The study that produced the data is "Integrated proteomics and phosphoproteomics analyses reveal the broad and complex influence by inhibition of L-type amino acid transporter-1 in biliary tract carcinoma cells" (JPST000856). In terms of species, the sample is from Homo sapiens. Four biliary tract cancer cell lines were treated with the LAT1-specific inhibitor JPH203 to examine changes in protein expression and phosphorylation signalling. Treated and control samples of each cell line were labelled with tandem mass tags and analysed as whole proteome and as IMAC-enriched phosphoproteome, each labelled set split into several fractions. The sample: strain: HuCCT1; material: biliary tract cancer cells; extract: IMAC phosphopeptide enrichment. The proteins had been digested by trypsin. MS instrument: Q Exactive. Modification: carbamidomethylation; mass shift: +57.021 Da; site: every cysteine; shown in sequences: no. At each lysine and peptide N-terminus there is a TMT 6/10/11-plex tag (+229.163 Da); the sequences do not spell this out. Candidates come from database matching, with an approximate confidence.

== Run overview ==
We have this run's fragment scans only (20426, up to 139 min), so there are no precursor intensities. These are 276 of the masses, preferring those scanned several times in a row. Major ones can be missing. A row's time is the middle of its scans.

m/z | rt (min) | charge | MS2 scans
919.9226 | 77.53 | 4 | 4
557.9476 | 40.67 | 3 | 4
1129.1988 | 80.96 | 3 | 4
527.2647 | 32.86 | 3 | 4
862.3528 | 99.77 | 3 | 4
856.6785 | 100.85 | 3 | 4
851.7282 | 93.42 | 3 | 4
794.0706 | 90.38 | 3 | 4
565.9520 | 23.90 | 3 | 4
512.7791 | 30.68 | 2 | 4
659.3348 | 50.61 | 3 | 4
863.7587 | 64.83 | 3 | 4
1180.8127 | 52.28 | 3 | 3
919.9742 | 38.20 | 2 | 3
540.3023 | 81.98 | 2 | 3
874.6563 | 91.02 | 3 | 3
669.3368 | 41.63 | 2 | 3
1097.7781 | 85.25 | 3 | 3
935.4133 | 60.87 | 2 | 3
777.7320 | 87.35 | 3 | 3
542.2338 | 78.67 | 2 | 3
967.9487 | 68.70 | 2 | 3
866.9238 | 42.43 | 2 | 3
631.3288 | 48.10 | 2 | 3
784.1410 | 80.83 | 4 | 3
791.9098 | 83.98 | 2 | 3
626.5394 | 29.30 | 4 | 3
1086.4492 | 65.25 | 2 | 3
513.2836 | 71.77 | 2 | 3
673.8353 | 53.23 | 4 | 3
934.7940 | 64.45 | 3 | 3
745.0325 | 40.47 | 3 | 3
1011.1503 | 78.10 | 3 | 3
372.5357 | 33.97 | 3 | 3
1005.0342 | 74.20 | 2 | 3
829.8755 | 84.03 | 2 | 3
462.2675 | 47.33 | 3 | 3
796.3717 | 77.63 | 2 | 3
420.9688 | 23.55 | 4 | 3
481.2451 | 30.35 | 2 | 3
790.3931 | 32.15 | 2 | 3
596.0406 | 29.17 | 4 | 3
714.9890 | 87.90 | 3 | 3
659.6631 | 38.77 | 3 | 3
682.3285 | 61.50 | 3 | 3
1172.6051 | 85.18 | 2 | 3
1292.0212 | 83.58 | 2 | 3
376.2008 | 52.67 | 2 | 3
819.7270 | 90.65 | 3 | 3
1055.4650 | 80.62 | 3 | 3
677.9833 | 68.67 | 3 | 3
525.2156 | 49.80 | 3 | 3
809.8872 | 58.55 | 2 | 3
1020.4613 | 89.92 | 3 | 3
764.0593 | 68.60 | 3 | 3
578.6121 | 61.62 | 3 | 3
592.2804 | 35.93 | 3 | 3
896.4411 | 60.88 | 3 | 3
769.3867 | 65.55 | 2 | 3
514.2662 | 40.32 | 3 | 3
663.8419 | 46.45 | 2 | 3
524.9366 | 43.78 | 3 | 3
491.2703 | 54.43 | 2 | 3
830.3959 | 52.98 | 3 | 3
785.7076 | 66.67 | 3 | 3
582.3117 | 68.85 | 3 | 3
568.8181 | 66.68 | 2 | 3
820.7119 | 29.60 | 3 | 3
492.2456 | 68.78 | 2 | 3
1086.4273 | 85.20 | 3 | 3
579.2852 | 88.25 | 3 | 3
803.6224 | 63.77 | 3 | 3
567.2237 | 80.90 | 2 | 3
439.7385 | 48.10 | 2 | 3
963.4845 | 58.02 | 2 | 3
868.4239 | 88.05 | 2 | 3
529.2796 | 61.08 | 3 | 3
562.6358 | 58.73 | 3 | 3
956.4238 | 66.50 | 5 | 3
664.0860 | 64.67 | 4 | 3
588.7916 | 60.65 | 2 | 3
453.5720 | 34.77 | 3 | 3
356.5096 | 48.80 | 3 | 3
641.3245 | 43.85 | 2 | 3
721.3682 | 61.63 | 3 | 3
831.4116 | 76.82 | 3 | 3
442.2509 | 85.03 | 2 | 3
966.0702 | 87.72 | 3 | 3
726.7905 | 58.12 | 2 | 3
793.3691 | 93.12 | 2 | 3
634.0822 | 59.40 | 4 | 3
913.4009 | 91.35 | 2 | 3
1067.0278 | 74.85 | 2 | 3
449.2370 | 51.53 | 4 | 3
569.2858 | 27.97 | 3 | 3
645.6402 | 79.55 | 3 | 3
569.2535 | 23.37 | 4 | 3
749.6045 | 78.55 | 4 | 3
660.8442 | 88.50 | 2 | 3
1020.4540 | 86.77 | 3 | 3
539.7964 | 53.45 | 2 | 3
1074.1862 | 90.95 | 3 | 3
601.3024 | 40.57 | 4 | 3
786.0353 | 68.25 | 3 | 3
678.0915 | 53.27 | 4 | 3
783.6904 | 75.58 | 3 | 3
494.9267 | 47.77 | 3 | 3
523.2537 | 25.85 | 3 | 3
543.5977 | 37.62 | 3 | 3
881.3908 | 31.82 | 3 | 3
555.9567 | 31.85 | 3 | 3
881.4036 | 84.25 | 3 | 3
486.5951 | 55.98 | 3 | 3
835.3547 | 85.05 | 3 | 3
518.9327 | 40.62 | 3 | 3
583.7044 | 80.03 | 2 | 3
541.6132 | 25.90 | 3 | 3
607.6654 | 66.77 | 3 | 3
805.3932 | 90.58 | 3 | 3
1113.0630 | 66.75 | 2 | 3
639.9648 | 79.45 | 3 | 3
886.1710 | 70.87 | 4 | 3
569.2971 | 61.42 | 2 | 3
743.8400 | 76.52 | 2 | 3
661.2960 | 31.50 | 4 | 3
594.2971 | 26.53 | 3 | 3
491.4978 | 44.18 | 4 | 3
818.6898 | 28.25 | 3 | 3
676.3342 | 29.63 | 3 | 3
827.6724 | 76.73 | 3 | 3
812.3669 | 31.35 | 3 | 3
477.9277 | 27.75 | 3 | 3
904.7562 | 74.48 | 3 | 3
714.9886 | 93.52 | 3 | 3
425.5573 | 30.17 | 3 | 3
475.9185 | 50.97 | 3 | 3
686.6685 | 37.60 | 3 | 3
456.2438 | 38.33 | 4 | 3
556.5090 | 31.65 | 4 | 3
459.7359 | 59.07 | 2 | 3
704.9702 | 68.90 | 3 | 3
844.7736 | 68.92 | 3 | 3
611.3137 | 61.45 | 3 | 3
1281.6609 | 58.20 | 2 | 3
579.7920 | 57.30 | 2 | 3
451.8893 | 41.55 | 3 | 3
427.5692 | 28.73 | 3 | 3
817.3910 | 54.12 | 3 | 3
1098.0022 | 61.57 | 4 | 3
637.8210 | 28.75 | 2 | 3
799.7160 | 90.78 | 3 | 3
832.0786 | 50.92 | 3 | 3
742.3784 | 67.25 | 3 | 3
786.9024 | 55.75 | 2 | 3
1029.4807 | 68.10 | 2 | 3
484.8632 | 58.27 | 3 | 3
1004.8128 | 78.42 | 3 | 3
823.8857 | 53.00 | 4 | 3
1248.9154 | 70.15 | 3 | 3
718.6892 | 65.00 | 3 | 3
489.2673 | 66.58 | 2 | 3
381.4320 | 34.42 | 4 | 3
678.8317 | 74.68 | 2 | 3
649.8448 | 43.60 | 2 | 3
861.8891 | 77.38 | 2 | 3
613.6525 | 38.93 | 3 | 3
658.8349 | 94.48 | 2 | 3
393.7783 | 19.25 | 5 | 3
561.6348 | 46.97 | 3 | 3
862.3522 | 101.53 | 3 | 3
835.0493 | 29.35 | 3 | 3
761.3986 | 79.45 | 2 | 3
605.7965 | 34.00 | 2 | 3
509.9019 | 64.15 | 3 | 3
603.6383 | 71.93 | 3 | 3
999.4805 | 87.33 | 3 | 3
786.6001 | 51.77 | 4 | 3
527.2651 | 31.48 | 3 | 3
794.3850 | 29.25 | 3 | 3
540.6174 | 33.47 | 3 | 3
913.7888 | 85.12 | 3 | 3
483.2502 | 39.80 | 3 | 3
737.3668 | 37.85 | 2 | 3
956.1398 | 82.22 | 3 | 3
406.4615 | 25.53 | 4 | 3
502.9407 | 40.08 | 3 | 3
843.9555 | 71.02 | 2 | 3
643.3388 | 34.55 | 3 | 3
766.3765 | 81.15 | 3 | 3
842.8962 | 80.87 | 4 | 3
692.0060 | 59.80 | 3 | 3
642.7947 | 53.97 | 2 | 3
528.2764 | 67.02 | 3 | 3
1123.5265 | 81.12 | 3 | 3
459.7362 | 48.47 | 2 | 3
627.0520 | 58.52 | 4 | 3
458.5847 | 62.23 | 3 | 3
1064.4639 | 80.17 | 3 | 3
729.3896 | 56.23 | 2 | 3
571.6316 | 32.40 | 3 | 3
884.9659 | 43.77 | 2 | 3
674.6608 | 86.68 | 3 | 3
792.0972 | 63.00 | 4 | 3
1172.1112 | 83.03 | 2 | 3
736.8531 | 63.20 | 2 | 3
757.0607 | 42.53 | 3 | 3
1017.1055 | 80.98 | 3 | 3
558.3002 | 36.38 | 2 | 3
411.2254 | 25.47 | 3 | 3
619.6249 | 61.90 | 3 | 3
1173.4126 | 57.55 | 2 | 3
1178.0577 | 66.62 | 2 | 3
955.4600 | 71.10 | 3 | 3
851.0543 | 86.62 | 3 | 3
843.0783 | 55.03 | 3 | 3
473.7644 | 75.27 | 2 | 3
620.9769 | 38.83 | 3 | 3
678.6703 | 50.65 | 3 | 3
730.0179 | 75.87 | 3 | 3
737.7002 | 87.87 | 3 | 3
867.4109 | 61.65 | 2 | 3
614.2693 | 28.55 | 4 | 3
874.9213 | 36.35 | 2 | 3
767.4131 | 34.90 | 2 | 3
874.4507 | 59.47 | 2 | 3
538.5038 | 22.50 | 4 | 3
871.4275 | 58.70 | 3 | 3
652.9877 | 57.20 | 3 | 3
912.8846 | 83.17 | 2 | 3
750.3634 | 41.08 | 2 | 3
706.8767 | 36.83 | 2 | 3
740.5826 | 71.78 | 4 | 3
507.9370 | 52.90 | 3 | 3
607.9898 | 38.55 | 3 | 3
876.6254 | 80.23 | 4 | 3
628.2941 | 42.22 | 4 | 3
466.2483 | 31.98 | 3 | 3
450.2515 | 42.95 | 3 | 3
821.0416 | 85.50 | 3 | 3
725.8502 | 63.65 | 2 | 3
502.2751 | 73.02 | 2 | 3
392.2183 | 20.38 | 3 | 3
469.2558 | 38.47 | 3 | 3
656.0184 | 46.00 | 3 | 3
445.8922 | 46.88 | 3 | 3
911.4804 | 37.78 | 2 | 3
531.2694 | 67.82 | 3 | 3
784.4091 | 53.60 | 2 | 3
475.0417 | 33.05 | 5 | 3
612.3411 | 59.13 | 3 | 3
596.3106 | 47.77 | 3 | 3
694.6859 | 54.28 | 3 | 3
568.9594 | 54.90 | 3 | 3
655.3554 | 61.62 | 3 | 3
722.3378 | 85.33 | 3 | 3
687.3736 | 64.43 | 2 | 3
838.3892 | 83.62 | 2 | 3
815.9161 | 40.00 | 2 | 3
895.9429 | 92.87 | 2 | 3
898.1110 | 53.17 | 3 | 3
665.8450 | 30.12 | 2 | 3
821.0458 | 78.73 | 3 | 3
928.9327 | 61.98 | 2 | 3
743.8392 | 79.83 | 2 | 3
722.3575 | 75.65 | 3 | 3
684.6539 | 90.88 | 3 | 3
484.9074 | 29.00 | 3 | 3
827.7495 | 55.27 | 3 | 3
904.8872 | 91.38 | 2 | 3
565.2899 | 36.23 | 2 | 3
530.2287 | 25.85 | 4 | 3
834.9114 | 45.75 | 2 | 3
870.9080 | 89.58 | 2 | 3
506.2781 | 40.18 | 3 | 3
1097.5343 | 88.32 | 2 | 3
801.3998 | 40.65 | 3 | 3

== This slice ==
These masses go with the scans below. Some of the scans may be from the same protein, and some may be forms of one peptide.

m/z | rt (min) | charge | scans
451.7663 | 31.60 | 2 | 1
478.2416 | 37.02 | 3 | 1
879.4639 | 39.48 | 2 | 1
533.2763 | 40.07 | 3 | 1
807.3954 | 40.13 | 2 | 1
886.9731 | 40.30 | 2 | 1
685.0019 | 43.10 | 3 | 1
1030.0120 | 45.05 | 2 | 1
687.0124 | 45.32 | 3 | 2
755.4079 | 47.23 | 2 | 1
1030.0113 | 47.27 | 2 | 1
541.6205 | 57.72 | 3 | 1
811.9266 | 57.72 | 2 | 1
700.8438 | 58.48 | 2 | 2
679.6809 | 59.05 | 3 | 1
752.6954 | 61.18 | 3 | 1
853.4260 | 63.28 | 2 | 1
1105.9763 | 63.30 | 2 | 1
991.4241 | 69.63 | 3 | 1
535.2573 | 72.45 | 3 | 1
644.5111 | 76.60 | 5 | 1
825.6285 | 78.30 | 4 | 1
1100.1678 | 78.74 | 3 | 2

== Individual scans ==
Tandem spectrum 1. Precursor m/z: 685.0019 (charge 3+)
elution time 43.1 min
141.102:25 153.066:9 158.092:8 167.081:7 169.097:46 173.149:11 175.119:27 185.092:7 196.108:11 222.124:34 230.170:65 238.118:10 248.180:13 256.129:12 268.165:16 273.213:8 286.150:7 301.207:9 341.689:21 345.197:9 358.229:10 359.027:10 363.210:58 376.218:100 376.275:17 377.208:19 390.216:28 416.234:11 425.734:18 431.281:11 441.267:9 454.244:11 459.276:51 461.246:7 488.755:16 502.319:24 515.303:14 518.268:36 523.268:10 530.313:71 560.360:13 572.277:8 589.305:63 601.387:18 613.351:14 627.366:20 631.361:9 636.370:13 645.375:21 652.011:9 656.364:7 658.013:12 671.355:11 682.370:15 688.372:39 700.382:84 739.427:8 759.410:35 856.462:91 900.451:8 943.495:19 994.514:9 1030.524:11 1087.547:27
Candidates:
* AGTATS[Phospho]PAGSSPAVAGGTQR, probability 98%
From: Treacle protein (TCOF1, Q13428)
Assignments: 175.119 -> y1+ | 461.246 -> y4+ | 518.268 -> y5+ | 589.305 -> y6+ | 688.372 -> y7+ | 759.410 -> y8+ | 856.462 -> y9+ | 943.495 -> y10+ | 1030.524 -> y11+ | 1087.547 -> y12+ | 301.207 -> b1+ | 358.229 -> b2+ | 459.276 -> b3+ | 530.313 -> b4+ | 631.361 -> b5+ | 158.092 -> y1-NH3+ | 286.150 -> y2-NH3+ | 222.124 -> y4-H2O++ | 572.277 -> y6-NH3+ | 441.267 -> b3-H2O+ | 613.351 -> b5-H2O+ | 700.382 -> b6-H3PO4+ | 273.213 -> a1+ | 431.281 -> a3+ | 502.319 -> a4+ | 141.102 -> int PA-CO | 167.081 -> int SP-H2O | 169.097 -> int PA | 185.092 -> int SP | 238.118 -> int SPA-H2O | 256.129 -> int SPA | 268.165 -> int PAV | 230.170 -> tag ion

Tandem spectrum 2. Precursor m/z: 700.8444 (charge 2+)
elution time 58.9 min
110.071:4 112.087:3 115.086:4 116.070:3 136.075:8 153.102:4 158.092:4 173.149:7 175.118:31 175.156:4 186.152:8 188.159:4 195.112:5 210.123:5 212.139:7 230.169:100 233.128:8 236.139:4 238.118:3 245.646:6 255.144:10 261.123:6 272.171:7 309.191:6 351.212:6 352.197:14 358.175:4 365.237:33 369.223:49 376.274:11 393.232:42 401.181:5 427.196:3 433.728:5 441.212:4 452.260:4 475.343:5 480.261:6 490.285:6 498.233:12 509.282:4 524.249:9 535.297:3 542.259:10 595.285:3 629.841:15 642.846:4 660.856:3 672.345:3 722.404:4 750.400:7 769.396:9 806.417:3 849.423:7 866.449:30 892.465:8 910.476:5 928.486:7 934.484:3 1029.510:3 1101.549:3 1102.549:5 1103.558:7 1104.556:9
Candidates:
* YPPYTT[Phospho]PPR, probability 98%
From: Kinesin-like protein KIF1C (KIF1C, O43896)
Assignments: 175.118 -> y1+ | 272.171 -> y2+ | 369.223 -> y3+ | 393.232 -> b1+ | 490.285 -> b2+ | 750.400 -> b4+ | 158.092 -> y1-NH3+ | 255.144 -> y2-NH3+ | 351.212 -> y3-H2O+ | 352.197 -> y3-NH3+ | 452.260 -> y4-H3PO4+ | 910.476 -> y8-H3PO4+ | 934.484 -> b6-H3PO4+ | 365.237 -> a1+ | 722.404 -> a4+ | 358.175 -> int PPY | 112.087 -> R-NH3 immonium | 136.075 -> Y immonium | 230.169 -> tag ion

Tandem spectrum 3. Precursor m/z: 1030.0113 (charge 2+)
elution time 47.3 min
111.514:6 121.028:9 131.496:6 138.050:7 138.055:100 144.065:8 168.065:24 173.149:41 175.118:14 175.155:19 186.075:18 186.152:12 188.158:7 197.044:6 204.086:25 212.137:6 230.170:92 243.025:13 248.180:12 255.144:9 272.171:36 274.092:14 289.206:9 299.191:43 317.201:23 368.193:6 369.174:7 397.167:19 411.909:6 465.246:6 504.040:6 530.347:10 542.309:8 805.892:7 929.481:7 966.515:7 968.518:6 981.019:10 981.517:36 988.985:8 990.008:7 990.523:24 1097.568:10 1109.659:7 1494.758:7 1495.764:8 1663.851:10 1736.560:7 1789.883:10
Candidates:
* S[Phospho]PAGPAATPAQAQAASTPR, probability 75%
* SPAGPAAT[Phospho]PAQAQAASTPR, probability 10%
From: Treacle protein (TCOF1, Q13428)
Assignments for the leading candidate: 175.118 -> y1+ | 272.171 -> y2+ | 929.481 -> y9+ | 465.246 -> y9++ | 1097.568 -> y11+ | 1494.758 -> y16+ | 397.167 -> b1+ | 255.144 -> y2-NH3+ | 369.174 -> a1+ | 981.019 -> prec-H3PO4++ | 230.170 -> tag ion | 1495.764 -> y16+ isotope

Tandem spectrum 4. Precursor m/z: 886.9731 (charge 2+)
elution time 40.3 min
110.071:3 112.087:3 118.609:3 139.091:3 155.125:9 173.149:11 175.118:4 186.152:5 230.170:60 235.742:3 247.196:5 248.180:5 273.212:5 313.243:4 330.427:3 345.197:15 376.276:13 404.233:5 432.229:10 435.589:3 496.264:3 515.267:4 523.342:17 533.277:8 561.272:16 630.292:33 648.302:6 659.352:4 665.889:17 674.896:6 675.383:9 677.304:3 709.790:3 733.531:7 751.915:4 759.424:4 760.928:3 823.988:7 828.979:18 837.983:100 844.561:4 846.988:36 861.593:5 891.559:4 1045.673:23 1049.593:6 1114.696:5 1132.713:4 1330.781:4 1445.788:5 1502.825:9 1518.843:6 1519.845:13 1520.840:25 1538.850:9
Candidates:
* DSES[Phospho]PSQKK, probability 99%
From: Treacle protein (TCOF1, Q13428)
Assignments: 376.276 -> y1+ | 733.531 -> y2+ | 861.593 -> y3+ | 1045.673 -> y5+ | 523.342 -> y5++ | 345.197 -> b1+ | 432.229 -> b2+ | 561.272 -> b3+ | 844.561 -> y3-NH3+ | 1114.696 -> y6-H3PO4+ | 1330.781 -> y8-H3PO4+ | 665.889 -> y8-H3PO4++ | 630.292 -> b4-H3PO4+ | 404.233 -> a2+ | 533.277 -> a3+ | 837.983 -> prec-H3PO4++ | 230.170 -> tag ion

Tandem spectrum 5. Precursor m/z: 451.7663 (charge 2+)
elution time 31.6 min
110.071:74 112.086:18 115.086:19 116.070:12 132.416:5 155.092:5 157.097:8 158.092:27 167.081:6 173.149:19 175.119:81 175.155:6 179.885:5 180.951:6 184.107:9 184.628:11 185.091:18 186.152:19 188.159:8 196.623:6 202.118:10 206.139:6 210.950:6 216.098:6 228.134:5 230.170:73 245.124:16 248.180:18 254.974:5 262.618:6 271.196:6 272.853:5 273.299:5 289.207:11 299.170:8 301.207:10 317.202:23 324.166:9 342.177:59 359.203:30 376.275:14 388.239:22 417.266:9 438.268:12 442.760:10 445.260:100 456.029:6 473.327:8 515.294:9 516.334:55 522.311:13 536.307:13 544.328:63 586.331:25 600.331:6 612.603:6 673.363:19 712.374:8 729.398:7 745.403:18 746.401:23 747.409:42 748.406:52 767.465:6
Candidates:
* SAGVPSR, probability 98%
From: Polypyrimidine tract-binding protein 1 (PTBP1, P26599)
Assignments: 175.119 -> y1+ | 359.203 -> y3+ | 515.294 -> y5+ | 586.331 -> y6+ | 317.202 -> b1+ | 388.239 -> b2+ | 445.260 -> b3+ | 544.328 -> b4+ | 158.092 -> y1-NH3+ | 245.124 -> y2-NH3+ | 342.177 -> y3-NH3+ | 289.207 -> a1+ | 417.266 -> a3+ | 516.334 -> a4+ | 442.760 -> prec-H2O++ | 228.134 -> int AGV | 112.086 -> R-NH3 immonium | 230.170 -> tag ion

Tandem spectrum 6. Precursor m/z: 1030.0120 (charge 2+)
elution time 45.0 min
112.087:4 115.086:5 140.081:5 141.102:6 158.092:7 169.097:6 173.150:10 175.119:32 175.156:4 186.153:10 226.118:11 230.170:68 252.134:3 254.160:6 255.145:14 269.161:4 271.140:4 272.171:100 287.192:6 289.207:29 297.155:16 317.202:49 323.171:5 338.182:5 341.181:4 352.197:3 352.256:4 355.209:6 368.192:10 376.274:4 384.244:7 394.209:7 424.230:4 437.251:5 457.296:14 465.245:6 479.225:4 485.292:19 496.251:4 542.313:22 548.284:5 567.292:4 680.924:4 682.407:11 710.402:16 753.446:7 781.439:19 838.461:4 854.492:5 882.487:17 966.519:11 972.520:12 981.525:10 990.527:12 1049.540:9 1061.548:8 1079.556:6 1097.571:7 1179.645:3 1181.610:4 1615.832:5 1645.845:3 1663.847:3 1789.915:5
Candidates:
* SPAGPAATPAQAQAAST[Phospho]PR, probability 98%
From: Treacle protein (TCOF1, Q13428)
Assignments: 175.119 -> y1+ | 272.171 -> y2+ | 317.202 -> b1+ | 485.292 -> b3+ | 542.313 -> b4+ | 710.402 -> b6+ | 781.439 -> b7+ | 882.487 -> b8+ | 158.092 -> y1-NH3+ | 254.160 -> y2-H2O+ | 255.145 -> y2-NH3+ | 355.209 -> y3-H3PO4+ | 1079.556 -> y11-H3PO4+ | 289.207 -> a1+ | 457.296 -> a3+ | 682.407 -> a6+ | 753.446 -> a7+ | 854.492 -> a8+ | 141.102 -> int PA-CO | 169.097 -> int PA | 226.118 -> int PAG | 271.140 -> int AQA | 297.155 -> int PAQ | 323.171 -> int PAGP | 341.181 -> int PAAT | 368.192 -> int PAQA | 394.209 -> int PAGPA | 465.245 -> int PAGPAA | 496.251 -> int PAQAQ | 112.087 -> R-NH3 immonium | 230.170 -> tag ion

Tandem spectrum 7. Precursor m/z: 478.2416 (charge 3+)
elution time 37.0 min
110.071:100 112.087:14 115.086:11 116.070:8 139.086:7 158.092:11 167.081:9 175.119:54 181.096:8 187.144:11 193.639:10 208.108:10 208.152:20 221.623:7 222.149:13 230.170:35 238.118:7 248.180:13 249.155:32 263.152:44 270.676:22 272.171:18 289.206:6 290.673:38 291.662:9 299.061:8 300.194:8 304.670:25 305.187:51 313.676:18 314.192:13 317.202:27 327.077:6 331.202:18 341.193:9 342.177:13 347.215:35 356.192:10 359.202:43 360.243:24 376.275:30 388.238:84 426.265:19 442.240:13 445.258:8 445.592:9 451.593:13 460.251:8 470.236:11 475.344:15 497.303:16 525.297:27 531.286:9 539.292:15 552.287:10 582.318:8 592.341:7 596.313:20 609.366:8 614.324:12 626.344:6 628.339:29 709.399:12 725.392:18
Candidates:
* SAHTLGPT[Phospho]PSR, probability 99%
From: Treacle protein (TCOF1, Q13428)
Assignments: 175.119 -> y1+ | 359.202 -> y3+ | 317.202 -> b1+ | 388.238 -> b2+ | 525.297 -> b3+ | 263.152 -> b3++ | 626.344 -> b4+ | 313.676 -> b4++ | 158.092 -> y1-NH3+ | 341.193 -> y3-H2O+ | 342.177 -> y3-NH3+ | 442.240 -> y4-H3PO4+ | 221.623 -> y4-H3PO4++ | 539.292 -> y5-H3PO4+ | 596.313 -> y6-H3PO4+ | 709.399 -> y7-H3PO4+ | 304.670 -> b4-H2O++ | 289.206 -> a1+ | 360.243 -> a2+ | 497.303 -> a3+ | 110.071 -> H immonium | 112.087 -> R-NH3 immonium | 230.170 -> tag ion

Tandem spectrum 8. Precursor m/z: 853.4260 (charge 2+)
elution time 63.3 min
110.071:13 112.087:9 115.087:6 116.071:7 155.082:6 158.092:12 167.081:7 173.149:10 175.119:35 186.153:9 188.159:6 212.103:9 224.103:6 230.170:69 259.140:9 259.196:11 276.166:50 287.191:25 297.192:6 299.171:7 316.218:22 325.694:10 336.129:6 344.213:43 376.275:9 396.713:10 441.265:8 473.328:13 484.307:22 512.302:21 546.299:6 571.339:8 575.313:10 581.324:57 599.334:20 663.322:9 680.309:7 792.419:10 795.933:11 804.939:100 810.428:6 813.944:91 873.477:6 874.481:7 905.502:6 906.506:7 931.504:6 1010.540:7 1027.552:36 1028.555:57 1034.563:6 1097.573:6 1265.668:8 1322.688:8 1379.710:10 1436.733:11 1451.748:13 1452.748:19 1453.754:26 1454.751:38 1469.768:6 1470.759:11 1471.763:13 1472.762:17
Candidates:
* GGPAS[Phospho]PGGLQGLETR, probability 99%
From: Holliday junction recognition protein (HJURP, Q8NCD3)
Assignments: 175.119 -> y1+ | 276.166 -> y2+ | 575.313 -> y5+ | 873.477 -> y8+ | 1027.552 -> y10+ | 287.191 -> b1+ | 344.213 -> b2+ | 441.265 -> b3+ | 512.302 -> b4+ | 158.092 -> y1-NH3+ | 259.140 -> y2-NH3+ | 581.324 -> b5-H3PO4+ | 792.419 -> b8-H3PO4+ | 905.502 -> b9-H3PO4+ | 259.196 -> a1+ | 316.218 -> a2+ | 484.307 -> a4+ | 212.103 -> int PGG | 299.171 -> int GLQ | 112.087 -> R-NH3 immonium | 230.170 -> tag ion | 874.481 -> y8+ isotope

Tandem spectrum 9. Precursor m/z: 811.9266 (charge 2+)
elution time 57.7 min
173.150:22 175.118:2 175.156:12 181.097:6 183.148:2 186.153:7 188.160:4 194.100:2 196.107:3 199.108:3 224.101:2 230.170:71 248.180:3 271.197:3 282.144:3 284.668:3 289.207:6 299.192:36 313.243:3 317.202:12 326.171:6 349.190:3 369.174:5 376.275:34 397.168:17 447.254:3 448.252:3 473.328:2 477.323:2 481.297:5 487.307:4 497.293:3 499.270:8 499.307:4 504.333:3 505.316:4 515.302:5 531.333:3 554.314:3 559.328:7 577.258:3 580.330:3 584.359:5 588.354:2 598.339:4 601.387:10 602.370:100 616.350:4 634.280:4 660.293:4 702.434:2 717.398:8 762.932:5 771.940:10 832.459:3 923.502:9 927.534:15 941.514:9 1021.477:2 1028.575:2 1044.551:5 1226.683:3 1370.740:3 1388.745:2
Candidates:
* S[Phospho]PTTPIDPEK, probability 99%
From: Calmodulin-regulated spectrin-associated protein 2 (CAMSAP2, Q08AD1)
Assignments: 376.275 -> y1+ | 505.316 -> y2+ | 602.370 -> y3+ | 717.398 -> y4+ | 927.534 -> y6+ | 1028.575 -> y7+ | 1226.683 -> y9+ | 397.168 -> b1+ | 1021.477 -> b7+ | 487.307 -> y2-H2O+ | 584.359 -> y3-H2O+ | 497.293 -> b3-H3PO4+ | 577.258 -> b3-H2O+ | 598.339 -> b4-H3PO4+ | 923.502 -> b7-H3PO4+ | 369.174 -> a1+ | 762.932 -> prec-H3PO4++ | 181.097 -> int PT-H2O | 199.108 -> int PT | 326.171 -> int PID | 230.170 -> tag ion

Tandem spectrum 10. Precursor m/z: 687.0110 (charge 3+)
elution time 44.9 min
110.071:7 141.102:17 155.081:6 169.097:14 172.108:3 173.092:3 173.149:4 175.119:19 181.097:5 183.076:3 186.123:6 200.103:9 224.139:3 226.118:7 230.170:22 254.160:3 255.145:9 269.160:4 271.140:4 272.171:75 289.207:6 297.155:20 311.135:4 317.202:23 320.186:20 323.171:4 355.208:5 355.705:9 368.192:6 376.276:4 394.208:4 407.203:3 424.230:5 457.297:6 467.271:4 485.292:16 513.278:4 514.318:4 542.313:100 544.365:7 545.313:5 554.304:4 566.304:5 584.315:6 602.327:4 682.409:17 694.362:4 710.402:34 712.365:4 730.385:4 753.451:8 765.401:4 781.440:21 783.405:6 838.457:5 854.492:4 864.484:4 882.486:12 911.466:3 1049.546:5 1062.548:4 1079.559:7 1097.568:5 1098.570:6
Same neutral mass as scan 6, in a different charge state and at about the same time. The peaks in common include scan 6's b1+, b3+, b4+, b6+, b7+, b8+, y1+ and y2+.
Candidates:
* SPAGPAATPAQAQAAST[Phospho]PR, probability 98%
From: Treacle protein (TCOF1, Q13428)
Assignments: 175.119 -> y1+ | 272.171 -> y2+ | 317.202 -> b1+ | 485.292 -> b3+ | 542.313 -> b4+ | 710.402 -> b6+ | 781.440 -> b7+ | 882.486 -> b8+ | 254.160 -> y2-H2O+ | 255.145 -> y2-NH3+ | 355.208 -> y3-H3PO4+ | 513.278 -> y5-H3PO4+ | 584.315 -> y6-H3PO4+ | 783.405 -> y8-H3PO4+ | 911.466 -> y9-H3PO4+ | 1079.559 -> y11-H3PO4+ | 864.484 -> b8-H2O+ | 289.207 -> a1+ | 457.297 -> a3+ | 514.318 -> a4+ | 682.409 -> a6+ | 854.492 -> a8+ | 141.102 -> int PA-CO | 155.081 -> int GP | 169.097 -> int PA | 172.108 -> int AQ-CO | 173.092 -> int AT | 200.103 -> int AQ | 226.118 -> int PAG | 271.140 -> int AQA | 297.155 -> int PAQ | 323.171 -> int PAGP | 368.192 -> int PAQA | 394.208 -> int PAGPA | 230.170 -> tag ion

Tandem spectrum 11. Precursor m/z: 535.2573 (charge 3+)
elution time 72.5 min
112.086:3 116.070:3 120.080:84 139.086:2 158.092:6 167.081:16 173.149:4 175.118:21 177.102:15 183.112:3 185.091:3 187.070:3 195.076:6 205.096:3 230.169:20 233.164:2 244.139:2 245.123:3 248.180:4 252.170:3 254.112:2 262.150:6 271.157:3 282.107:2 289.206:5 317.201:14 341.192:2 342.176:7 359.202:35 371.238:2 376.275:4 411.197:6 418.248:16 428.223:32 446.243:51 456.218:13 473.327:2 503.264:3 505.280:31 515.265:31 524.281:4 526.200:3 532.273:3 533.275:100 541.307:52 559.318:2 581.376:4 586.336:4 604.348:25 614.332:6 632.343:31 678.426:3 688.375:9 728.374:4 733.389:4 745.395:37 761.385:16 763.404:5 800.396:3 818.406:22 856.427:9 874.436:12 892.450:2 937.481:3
Candidates:
* SESVEGFLS[Phospho]PSR, probability 99%
From: Calmodulin-regulated spectrin-associated protein 2 (CAMSAP2, Q08AD1)
Assignments: 175.118 -> y1+ | 262.150 -> y2+ | 359.202 -> y3+ | 526.200 -> y4+ | 317.201 -> b1+ | 446.243 -> b2+ | 533.275 -> b3+ | 632.343 -> b4+ | 761.385 -> b5+ | 818.406 -> b6+ | 158.092 -> y1-NH3+ | 244.139 -> y2-H2O+ | 245.123 -> y2-NH3+ | 341.192 -> y3-H2O+ | 342.176 -> y3-NH3+ | 428.223 -> y4-H3PO4+ | 541.307 -> y5-H3PO4+ | 271.157 -> y5-H3PO4++ | 688.375 -> y6-H3PO4+ | 745.395 -> y7-H3PO4+ | 874.436 -> y8-H3PO4+ | 515.265 -> b3-H2O+ | 614.332 -> b4-H2O+ | 800.396 -> b6-H2O+ | 289.206 -> a1+ | 418.248 -> a2+ | 505.280 -> a3+ | 604.348 -> a4+ | 733.389 -> a5+ | 167.081 -> int PS-H2O | 177.102 -> int GF-CO | 185.091 -> int PS | 187.070 -> int EG | 205.096 -> int GF | 112.086 -> R-NH3 immonium | 120.080 -> F immonium | 230.169 -> tag ion

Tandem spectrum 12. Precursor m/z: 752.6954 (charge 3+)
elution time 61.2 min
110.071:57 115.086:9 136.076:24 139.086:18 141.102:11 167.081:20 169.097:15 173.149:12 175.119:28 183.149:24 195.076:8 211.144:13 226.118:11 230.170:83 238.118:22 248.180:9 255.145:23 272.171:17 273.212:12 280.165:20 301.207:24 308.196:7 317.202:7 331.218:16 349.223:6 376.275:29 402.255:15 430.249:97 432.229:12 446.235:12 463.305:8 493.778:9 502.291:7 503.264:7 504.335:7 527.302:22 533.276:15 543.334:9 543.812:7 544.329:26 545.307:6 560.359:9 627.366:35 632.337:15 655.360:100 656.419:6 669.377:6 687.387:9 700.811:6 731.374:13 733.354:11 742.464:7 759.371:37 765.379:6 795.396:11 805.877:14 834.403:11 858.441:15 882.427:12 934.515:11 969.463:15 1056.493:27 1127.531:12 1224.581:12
Candidates:
* AEPQPLS[Phospho]PASSSYSVSSPR, probability 99%
From: Cyclic AMP-dependent transcription factor ATF-6 alpha (ATF6, P18850)
Assignments: 175.119 -> y1+ | 272.171 -> y2+ | 446.235 -> y4+ | 545.307 -> y5+ | 632.337 -> y6+ | 795.396 -> y7+ | 882.427 -> y8+ | 969.463 -> y9+ | 1056.493 -> y10+ | 1127.531 -> y11+ | 1224.581 -> y12+ | 301.207 -> b1+ | 430.249 -> b2+ | 527.302 -> b3+ | 655.360 -> b4+ | 255.145 -> y2-NH3+ | 934.515 -> b7-H3PO4+ | 273.212 -> a1+ | 402.255 -> a2+ | 627.366 -> a4+ | 141.102 -> int PA-CO | 169.097 -> int PA | 183.149 -> int PL-CO | 211.144 -> int PL | 226.118 -> int PQ | 136.076 -> Y immonium | 230.170 -> tag ion

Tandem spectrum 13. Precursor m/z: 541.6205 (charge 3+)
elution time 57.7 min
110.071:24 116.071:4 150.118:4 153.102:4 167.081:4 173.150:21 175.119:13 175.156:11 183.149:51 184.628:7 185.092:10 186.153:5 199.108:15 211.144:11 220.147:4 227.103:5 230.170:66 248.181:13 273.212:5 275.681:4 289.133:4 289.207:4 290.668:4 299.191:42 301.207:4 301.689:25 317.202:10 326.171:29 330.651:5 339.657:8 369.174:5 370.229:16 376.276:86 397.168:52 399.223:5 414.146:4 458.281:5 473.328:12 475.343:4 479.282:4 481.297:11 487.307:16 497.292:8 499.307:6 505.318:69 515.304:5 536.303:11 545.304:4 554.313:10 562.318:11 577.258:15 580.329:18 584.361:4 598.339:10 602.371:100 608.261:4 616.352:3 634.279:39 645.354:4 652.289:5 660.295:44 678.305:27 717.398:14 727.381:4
Same neutral mass as scan 9, in a different charge state and at about the same time. Shared peaks include scan 9's b1+, y1+, y2+, y3+ and y4+.
Candidates:
* S[Phospho]PTTPIDPEK, probability 65%
* SPTT[Phospho]PIDPEK, probability 35%
From: Calmodulin-regulated spectrin-associated protein 2 (CAMSAP2, Q08AD1)
Assignments for the leading candidate: 376.276 -> y1+ | 505.318 -> y2+ | 602.371 -> y3+ | 301.689 -> y3++ | 717.398 -> y4+ | 397.168 -> b1+ | 487.307 -> y2-H2O+ | 584.361 -> y3-H2O+ | 497.292 -> b3-H3PO4+ | 577.258 -> b3-H2O+ | 598.339 -> b4-H3PO4+ | 678.305 -> b4-H2O+ | 369.174 -> a1+ | 183.149 -> int PI-CO | 199.108 -> int PT | 211.144 -> int PI | 227.103 -> int PE | 326.171 -> int PID | 230.170 -> tag ion

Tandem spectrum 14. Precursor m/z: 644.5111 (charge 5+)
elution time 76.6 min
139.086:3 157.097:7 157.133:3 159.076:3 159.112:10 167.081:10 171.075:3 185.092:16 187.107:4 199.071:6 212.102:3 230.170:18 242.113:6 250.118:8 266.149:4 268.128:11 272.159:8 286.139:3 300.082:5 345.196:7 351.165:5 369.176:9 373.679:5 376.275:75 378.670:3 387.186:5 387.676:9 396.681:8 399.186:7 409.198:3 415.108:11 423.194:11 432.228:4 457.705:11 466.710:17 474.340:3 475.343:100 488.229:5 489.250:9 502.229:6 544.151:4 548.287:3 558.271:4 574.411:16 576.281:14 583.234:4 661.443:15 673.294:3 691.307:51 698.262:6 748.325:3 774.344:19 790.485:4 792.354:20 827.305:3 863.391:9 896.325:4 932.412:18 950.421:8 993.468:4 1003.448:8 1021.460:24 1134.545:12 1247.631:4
Candidates:
* DSGSDTASAIIPSTT[Phospho]PSVDSDDESVVK, probability 45%
* DSGSDTASAIIPS[Phospho]TTPSVDSDDESVVK, probability 15%
* DSGSDTASAIIPSTTPSVDS[Phospho]DDESVVK, probability 15%
* DSGSDTASAIIPSTTPS[Phospho]VDSDDESVVK, probability 15%
From: Rab11 family-interacting protein 1 (RAB11FIP1, Q6WKZ4)
Assignments for the leading candidate: 376.275 -> y1+ | 475.343 -> y2+ | 574.411 -> y3+ | 661.443 -> y4+ | 790.485 -> y5+ | 345.196 -> b1+ | 432.228 -> b2+ | 489.250 -> b3+ | 576.281 -> b4+ | 691.307 -> b5+ | 792.354 -> b6+ | 863.391 -> b7+ | 950.421 -> b8+ | 1021.460 -> b9+ | 1134.545 -> b10+ | 1247.631 -> b11+ | 558.271 -> b4-H2O+ | 673.294 -> b5-H2O+ | 774.344 -> b6-H2O+ | 932.412 -> b8-H2O+ | 1003.448 -> b9-H2O+ | 548.287 -> a4+ | 993.468 -> a9+ | 157.097 -> int PS-CO | 159.076 -> int AS | 159.112 -> int SV-CO | 167.081 -> int PS-H2O | 185.092 -> int PS | 187.107 -> int SV | 268.128 -> int PST-H2O | 272.159 -> int SAI | 286.139 -> int PST | 399.186 -> int PSVD | 230.170 -> tag ion

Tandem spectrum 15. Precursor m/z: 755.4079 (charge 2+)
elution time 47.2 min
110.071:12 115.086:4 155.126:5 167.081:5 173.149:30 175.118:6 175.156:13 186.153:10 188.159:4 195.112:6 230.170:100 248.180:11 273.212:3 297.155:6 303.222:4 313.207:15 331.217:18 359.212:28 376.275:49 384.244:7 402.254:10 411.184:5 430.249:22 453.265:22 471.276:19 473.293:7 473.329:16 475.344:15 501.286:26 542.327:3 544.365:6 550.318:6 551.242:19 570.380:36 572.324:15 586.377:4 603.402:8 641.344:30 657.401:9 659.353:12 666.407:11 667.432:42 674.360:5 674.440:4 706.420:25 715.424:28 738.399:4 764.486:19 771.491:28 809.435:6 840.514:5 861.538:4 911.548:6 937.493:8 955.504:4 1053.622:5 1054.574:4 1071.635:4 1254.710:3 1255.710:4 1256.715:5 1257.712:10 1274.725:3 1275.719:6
Candidates:
* EAAAS[Phospho]PAQVK, probability 99%
From: Treacle protein (TCOF1, Q13428)
Assignments: 376.275 -> y1+ | 475.344 -> y2+ | 603.402 -> y3+ | 674.440 -> y4+ | 771.491 -> y5+ | 359.212 -> b1+ | 430.249 -> b2+ | 501.286 -> b3+ | 572.324 -> b4+ | 586.377 -> y3-NH3+ | 840.514 -> y6-H3PO4+ | 911.548 -> y7-H3PO4+ | 1053.622 -> y9-H3PO4+ | 641.344 -> b5-H3PO4+ | 738.399 -> b6-H3PO4+ | 809.435 -> b7-H3PO4+ | 937.493 -> b8-H3PO4+ | 331.217 -> a1+ | 402.254 -> a2+ | 473.293 -> a3+ | 706.420 -> prec-H3PO4++ | 297.155 -> int PAQ | 230.170 -> tag ion

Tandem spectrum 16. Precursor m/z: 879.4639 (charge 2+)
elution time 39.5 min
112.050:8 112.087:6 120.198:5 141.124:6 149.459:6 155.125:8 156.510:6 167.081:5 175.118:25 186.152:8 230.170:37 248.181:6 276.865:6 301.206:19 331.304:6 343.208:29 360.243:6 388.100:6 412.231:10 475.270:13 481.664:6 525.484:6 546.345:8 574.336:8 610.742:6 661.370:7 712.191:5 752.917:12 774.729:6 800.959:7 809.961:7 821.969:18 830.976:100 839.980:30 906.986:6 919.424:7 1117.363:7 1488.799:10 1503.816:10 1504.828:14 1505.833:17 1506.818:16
Candidates:
* ASSVSTKES[Phospho]PAR, probability 95%
From: Treacle protein (TCOF1, Q13428)
Assignments: 175.118 -> y1+ | 343.208 -> y3+ | 301.206 -> b1+ | 475.270 -> b3+ | 574.336 -> b4+ | 661.370 -> b5+ | 412.231 -> y4-H3PO4+ | 360.243 -> a2+ | 546.345 -> a4+ | 112.087 -> R-NH3 immonium | 230.170 -> tag ion

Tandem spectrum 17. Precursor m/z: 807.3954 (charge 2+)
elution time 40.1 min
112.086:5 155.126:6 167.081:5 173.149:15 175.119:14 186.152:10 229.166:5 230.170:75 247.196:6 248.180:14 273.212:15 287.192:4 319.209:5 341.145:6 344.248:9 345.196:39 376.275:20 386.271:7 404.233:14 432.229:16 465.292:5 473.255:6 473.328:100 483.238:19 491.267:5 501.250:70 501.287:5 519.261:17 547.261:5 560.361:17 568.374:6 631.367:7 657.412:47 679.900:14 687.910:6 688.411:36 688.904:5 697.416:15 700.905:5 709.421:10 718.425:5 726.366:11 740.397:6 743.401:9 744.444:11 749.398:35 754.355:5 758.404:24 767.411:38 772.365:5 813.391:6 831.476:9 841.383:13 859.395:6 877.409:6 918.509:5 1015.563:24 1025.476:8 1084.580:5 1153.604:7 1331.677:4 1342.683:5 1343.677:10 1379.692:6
Candidates:
* DSS[Phospho]PSSSPSPK, probability 98%
From: Rab11 family-interacting protein 1 (RAB11FIP1, Q6WKZ4)
Assignments: 376.275 -> y1+ | 473.328 -> y2+ | 560.361 -> y3+ | 657.412 -> y4+ | 744.444 -> y5+ | 831.476 -> y6+ | 918.509 -> y7+ | 1015.563 -> y8+ | 345.196 -> b1+ | 432.229 -> b2+ | 1084.580 -> y9-H3PO4+ | 501.250 -> b3-H3PO4+ | 772.365 -> b6-H3PO4+ | 859.395 -> b7-H3PO4+ | 404.233 -> a2+ | 758.404 -> prec-H3PO4++ | 230.170 -> tag ion

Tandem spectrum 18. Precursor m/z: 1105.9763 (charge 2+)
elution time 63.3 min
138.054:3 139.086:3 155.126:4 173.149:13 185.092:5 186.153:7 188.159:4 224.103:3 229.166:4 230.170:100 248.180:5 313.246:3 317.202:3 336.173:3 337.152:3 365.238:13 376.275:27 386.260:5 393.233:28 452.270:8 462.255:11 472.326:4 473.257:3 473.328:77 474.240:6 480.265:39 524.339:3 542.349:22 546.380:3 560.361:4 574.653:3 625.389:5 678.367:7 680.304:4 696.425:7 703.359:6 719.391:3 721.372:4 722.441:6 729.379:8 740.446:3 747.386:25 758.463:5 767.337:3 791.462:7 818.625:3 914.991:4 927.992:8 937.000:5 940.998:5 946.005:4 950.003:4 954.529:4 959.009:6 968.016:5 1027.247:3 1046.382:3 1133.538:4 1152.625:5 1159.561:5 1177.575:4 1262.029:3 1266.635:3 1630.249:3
Candidates:
* YSPTS[Phospho]PTY[Phospho]S[Phospho]PTSPK, probability 55%
* YSPTS[Phospho]PT[Phospho]YS[Phospho]PTSPK, probability 25%
From: DNA-directed RNA polymerase II subunit RPB1 (POLR2A, P24928)
Assignments for the leading candidate: 376.275 -> y1+ | 473.328 -> y2+ | 560.361 -> y3+ | 758.463 -> y5+ | 393.233 -> b1+ | 480.265 -> b2+ | 678.367 -> b4+ | 542.349 -> y3-H2O+ | 740.446 -> y5-H2O+ | 462.255 -> b2-H2O+ | 747.386 -> b5-H3PO4+ | 365.238 -> a1+ | 452.270 -> a2+ | 185.092 -> int SP | 230.170 -> tag ion

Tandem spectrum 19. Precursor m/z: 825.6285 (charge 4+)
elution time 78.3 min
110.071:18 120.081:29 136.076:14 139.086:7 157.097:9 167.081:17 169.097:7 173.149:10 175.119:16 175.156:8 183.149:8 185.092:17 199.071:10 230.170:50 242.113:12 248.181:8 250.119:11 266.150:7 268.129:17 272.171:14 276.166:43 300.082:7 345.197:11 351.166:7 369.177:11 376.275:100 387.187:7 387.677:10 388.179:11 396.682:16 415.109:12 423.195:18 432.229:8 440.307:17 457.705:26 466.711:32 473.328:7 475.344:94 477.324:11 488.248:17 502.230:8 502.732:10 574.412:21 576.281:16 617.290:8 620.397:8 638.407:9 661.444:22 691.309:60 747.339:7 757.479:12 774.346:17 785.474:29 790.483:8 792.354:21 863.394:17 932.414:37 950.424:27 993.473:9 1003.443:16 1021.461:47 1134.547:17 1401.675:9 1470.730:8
Candidates:
* DSGSDTASAIIPS[Phospho]TT[Phospho]PSVDSDDESVVK as its M+1 isotope, probability 25%
* DSGSDTASAIIPSTT[Phospho]PS[Phospho]VDSDDESVVK as its M+1 isotope, probability 20%
* DSGSDTASAIIPST[Phospho]T[Phospho]PSVDSDDESVVK as its M+1 isotope, probability 15%
* DSGSDTASAIIPSTT[Phospho]PSVDS[Phospho]DDESVVK as its M+1 isotope, probability 10%
From: Rab11 family-interacting protein 1 (RAB11FIP1, Q6WKZ4), if the peptide is right
Assignments for the leading candidate: 376.275 -> y1+ | 475.344 -> y2+ | 574.412 -> y3+ | 661.444 -> y4+ | 790.483 -> y5+ | 345.197 -> b1+ | 432.229 -> b2+ | 576.281 -> b4+ | 691.309 -> b5+ | 792.354 -> b6+ | 863.394 -> b7+ | 950.424 -> b8+ | 1021.461 -> b9+ | 1134.547 -> b10+ | 774.346 -> b6-H2O+ | 932.414 -> b8-H2O+ | 1003.443 -> b9-H2O+ | 993.473 -> a9+ | 157.097 -> int PS-CO | 167.081 -> int PS-H2O | 185.092 -> int PS | 230.170 -> tag ion

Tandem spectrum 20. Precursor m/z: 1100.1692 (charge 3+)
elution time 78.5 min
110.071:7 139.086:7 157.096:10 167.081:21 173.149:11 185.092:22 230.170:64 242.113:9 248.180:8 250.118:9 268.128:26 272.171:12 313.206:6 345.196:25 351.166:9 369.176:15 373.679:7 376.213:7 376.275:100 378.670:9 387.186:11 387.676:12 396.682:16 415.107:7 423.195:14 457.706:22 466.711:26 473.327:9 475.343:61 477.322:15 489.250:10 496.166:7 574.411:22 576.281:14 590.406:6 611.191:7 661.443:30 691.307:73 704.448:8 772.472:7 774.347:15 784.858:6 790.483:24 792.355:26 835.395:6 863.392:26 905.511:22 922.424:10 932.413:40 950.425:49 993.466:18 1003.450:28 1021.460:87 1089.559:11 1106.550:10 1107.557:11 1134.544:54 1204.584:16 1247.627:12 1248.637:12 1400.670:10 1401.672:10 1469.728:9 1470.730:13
Candidates:
* DSGSDTASAIIPSTT[Phospho]PSVDS[Phospho]DDESVVK, probability 35%
* DSGSDTASAIIPS[Phospho]TTPSVDS[Phospho]DDESVVK, probability 15%
* DSGSDTASAIIPSTTPS[Phospho]VDS[Phospho]DDESVVK, probability 10%
* DSGSDTASAIIPS[Phospho]TT[Phospho]PSVDSDDESVVK, probability 10%
From: Rab11 family-interacting protein 1 (RAB11FIP1, Q6WKZ4), if the peptide is right
Assignments for the leading candidate: 376.275 -> y1+ | 475.343 -> y2+ | 574.411 -> y3+ | 661.443 -> y4+ | 790.483 -> y5+ | 905.511 -> y6+ | 345.196 -> b1+ | 489.250 -> b3+ | 576.281 -> b4+ | 691.307 -> b5+ | 792.355 -> b6+ | 863.392 -> b7+ | 950.425 -> b8+ | 1021.460 -> b9+ | 1134.544 -> b10+ | 1247.627 -> b11+ | 772.472 -> y5-H2O+ | 1089.559 -> y8-H3PO4+ | 1204.584 -> y9-H3PO4+ | 774.347 -> b6-H2O+ | 932.413 -> b8-H2O+ | 1003.450 -> b9-H2O+ | 835.395 -> a7+ | 922.424 -> a8+ | 993.466 -> a9+ | 1106.550 -> a10+ | 157.096 -> int PS-CO | 167.081 -> int PS-H2O | 185.092 -> int PS | 230.170 -> tag ion | 1107.557 -> a10+ isotope | 1248.637 -> b11+ isotope

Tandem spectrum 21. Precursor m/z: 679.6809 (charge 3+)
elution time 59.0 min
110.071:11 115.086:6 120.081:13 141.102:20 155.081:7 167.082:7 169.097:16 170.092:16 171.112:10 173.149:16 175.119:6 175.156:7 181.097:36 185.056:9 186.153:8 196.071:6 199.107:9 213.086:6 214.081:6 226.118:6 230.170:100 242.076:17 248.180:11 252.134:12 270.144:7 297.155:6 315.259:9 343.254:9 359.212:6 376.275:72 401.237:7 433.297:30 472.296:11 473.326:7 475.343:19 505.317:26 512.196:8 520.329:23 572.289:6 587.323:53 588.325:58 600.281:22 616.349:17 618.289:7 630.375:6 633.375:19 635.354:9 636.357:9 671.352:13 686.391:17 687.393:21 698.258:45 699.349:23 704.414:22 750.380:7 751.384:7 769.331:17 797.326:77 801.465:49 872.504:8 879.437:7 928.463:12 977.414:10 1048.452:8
Candidates:
* S[Phospho]DGEVPTAVAPAQEK, probability 99%
From: Treacle protein (TCOF1, Q13428)
Assignments: 376.275 -> y1+ | 505.317 -> y2+ | 633.375 -> y3+ | 704.414 -> y4+ | 801.465 -> y5+ | 401.237 -> y5++ | 872.504 -> y6+ | 512.196 -> b2+ | 698.258 -> b4+ | 797.326 -> b5+ | 616.349 -> y3-NH3+ | 687.393 -> y4-NH3+ | 600.281 -> b4-H3PO4+ | 699.349 -> b5-H3PO4+ | 977.414 -> b7-H2O+ | 1048.452 -> b8-H2O+ | 769.331 -> a5+ | 252.134 -> int PTA-H2O | 270.144 -> int PTA | 297.155 -> int PAQ | 230.170 -> tag ion

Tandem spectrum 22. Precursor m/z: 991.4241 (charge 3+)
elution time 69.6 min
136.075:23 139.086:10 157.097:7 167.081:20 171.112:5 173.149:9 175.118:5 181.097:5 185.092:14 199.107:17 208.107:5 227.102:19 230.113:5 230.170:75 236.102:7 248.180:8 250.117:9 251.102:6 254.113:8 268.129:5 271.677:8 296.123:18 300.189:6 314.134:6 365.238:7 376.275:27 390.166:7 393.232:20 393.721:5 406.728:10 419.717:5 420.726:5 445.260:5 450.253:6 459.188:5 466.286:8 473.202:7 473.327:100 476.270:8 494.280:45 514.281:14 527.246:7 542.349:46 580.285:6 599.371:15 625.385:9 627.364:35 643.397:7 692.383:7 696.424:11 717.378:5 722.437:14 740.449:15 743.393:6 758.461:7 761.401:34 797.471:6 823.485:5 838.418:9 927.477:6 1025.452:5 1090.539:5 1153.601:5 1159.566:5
Candidates:
* YTPTS[Phospho]PS[Phospho]YSPSSPEYTPTS[Phospho]PK, probability 95%
From: DNA-directed RNA polymerase II subunit RPB1 (POLR2A, P24928)
Assignments: 376.275 -> y1+ | 473.327 -> y2+ | 838.418 -> y5+ | 419.717 -> y5++ | 393.232 -> b1+ | 494.280 -> b2+ | 692.383 -> b4+ | 542.349 -> y3-H3PO4+ | 271.677 -> y3-H3PO4++ | 643.397 -> y4-H3PO4+ | 740.449 -> y5-H3PO4+ | 476.270 -> b2-H2O+ | 761.401 -> b5-H3PO4+ | 1025.452 -> b7-H3PO4+ | 365.238 -> a1+ | 466.286 -> a2+ | 157.097 -> int SP-CO | 167.081 -> int SP-H2O | 171.112 -> int TP-CO | 181.097 -> int TP-H2O | 185.092 -> int SP | 199.107 -> int TP | 227.102 -> int PE | 251.102 -> int YS | 296.123 -> int SPE-H2O | 314.134 -> int SPE | 390.166 -> int PEY | 136.075 -> Y immonium | 230.170 -> tag ion

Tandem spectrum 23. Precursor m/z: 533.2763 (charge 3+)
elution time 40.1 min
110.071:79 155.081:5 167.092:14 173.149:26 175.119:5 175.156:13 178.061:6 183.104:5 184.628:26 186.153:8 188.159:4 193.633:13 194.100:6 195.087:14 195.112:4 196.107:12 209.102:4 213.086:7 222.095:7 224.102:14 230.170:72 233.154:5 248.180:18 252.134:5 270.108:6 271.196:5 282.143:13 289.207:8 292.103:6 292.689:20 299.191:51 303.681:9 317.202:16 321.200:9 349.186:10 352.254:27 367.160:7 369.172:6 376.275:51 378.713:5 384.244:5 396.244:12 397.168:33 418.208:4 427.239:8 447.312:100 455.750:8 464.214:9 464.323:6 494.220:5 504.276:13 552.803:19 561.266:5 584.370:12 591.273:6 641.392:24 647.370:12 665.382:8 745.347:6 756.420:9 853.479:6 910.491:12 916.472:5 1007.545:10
Candidates:
* S[Phospho]PPPGPDGHAK, probability 99%
From: tRNA (guanine-N(7)-)-methyltransferase non-catalytic subunit WDR4 (WDR4, P57081)
Assignments: 376.275 -> y1+ | 447.312 -> y2+ | 584.370 -> y3+ | 292.689 -> y3++ | 641.392 -> y4+ | 321.200 -> y4++ | 756.420 -> y5+ | 378.713 -> y5++ | 853.479 -> y6+ | 427.239 -> y6++ | 910.491 -> y7+ | 455.750 -> y7++ | 1007.545 -> y8+ | 504.276 -> y8++ | 552.803 -> y9++ | 397.168 -> b1+ | 494.220 -> b2+ | 591.273 -> b3+ | 745.347 -> b5+ | 396.244 -> b2-H3PO4+ | 647.370 -> b5-H3PO4+ | 916.472 -> b8-H3PO4+ | 369.172 -> a1+ | 155.081 -> int PG | 167.092 -> int GH-CO | 195.087 -> int GH | 195.112 -> int PP | 209.102 -> int HA | 213.086 -> int PD | 252.134 -> int PPG | 270.108 -> int GPD | 349.186 -> int PPPG | 367.160 -> int PGPD | 464.214 -> int PPGPD | 561.266 -> int PPPGPD | 110.071 -> H immonium | 230.170 -> tag ion

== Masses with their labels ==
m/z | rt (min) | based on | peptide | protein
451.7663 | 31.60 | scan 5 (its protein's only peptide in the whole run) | SAGVPSR | PTBP1 (rests on one peptide)
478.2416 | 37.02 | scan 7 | SAHTLGPT[Phospho]PSR | TCOF1
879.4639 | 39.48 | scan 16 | ASSVSTKES[Phospho]PAR | TCOF1
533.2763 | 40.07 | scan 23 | S[Phospho]PPPGPDGHAK | WDR4
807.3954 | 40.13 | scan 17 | DSS[Phospho]PSSSPSPK | RAB11FIP1
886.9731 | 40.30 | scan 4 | DSES[Phospho]PSQKK | TCOF1
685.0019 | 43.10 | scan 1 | AGTATS[Phospho]PAGSSPAVAGGTQR | TCOF1
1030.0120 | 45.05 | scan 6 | SPAGPAATPAQAQAAST[Phospho]PR | TCOF1
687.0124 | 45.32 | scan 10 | SPAGPAATPAQAQAAST[Phospho]PR | TCOF1
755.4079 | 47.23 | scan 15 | EAAAS[Phospho]PAQVK | TCOF1
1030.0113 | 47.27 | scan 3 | S[Phospho]PAGPAATPAQAQAASTPR (site uncertain) | TCOF1
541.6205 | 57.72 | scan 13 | S[Phospho]PTTPIDPEK (site uncertain) | CAMSAP2
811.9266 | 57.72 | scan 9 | S[Phospho]PTTPIDPEK | CAMSAP2
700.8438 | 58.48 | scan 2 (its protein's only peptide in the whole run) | YPPYTT[Phospho]PPR | KIF1C (rests on one peptide)
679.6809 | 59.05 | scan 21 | S[Phospho]DGEVPTAVAPAQEK | TCOF1
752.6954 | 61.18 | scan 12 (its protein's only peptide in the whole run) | AEPQPLS[Phospho]PASSSYSVSSPR | ATF6 (rests on one peptide)
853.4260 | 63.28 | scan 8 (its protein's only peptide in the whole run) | GGPAS[Phospho]PGGLQGLETR | HJURP (rests on one peptide)
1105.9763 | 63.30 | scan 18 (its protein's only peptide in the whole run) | YSPTS[Phospho]PTY[Phospho]S[Phospho]PTSPK (site uncertain) | POLR2A (rests on one peptide)
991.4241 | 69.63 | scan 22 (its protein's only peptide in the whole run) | YTPTS[Phospho]PS[Phospho]YSPSSPEYTPTS[Phospho]PK | POLR2A (rests on one peptide)
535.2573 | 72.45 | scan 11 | SESVEGFLS[Phospho]PSR | CAMSAP2
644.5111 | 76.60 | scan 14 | DSGSDTASAIIPSTT[Phospho]PSVDSDDESVVK (site uncertain) | RAB11FIP1
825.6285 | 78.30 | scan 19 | DSGSDTASAIIPS[Phospho]TT[Phospho]PSVDSDDESVVK as its M+1 isotope (only a guess) | RAB11FIP1, if the peptide is right
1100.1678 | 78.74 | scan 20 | DSGSDTASAIIPSTT[Phospho]PSVDS[Phospho]DDESVVK (only a guess) | RAB11FIP1, if the peptide is right

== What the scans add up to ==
- Scans 1, 3, 4, 6, 7, 10, 15, 16 and 21: 7 peptides of Treacle protein (TCOF1, Q13428). These scans cover residues 225-236, 556-570, 669-688, 773-782, 967-985, 1168-1178 and 1468-1476 of its 1488 residues.
- Scans 9, 11 and 13: 2 peptides of Calmodulin-regulated spectrin-associated protein 2 (CAMSAP2, Q08AD1). These scans cover residues 862-871 and 1311-1322 of its 1489 residues.
- Scans 14 and 17: 2 peptides of Rab11 family-interacting protein 1 (RAB11FIP1, Q6WKZ4). These scans cover residues 183-209 and 337-347 of its 1283 residues. Scans 19 and 20 may belong here too.
- Scans 18 and 22: 2 peptides of DNA-directed RNA polymerase II subunit RPB1 (POLR2A, P24928). These scans cover residues 1839-1859 and 1909-1922 of its 1970 residues.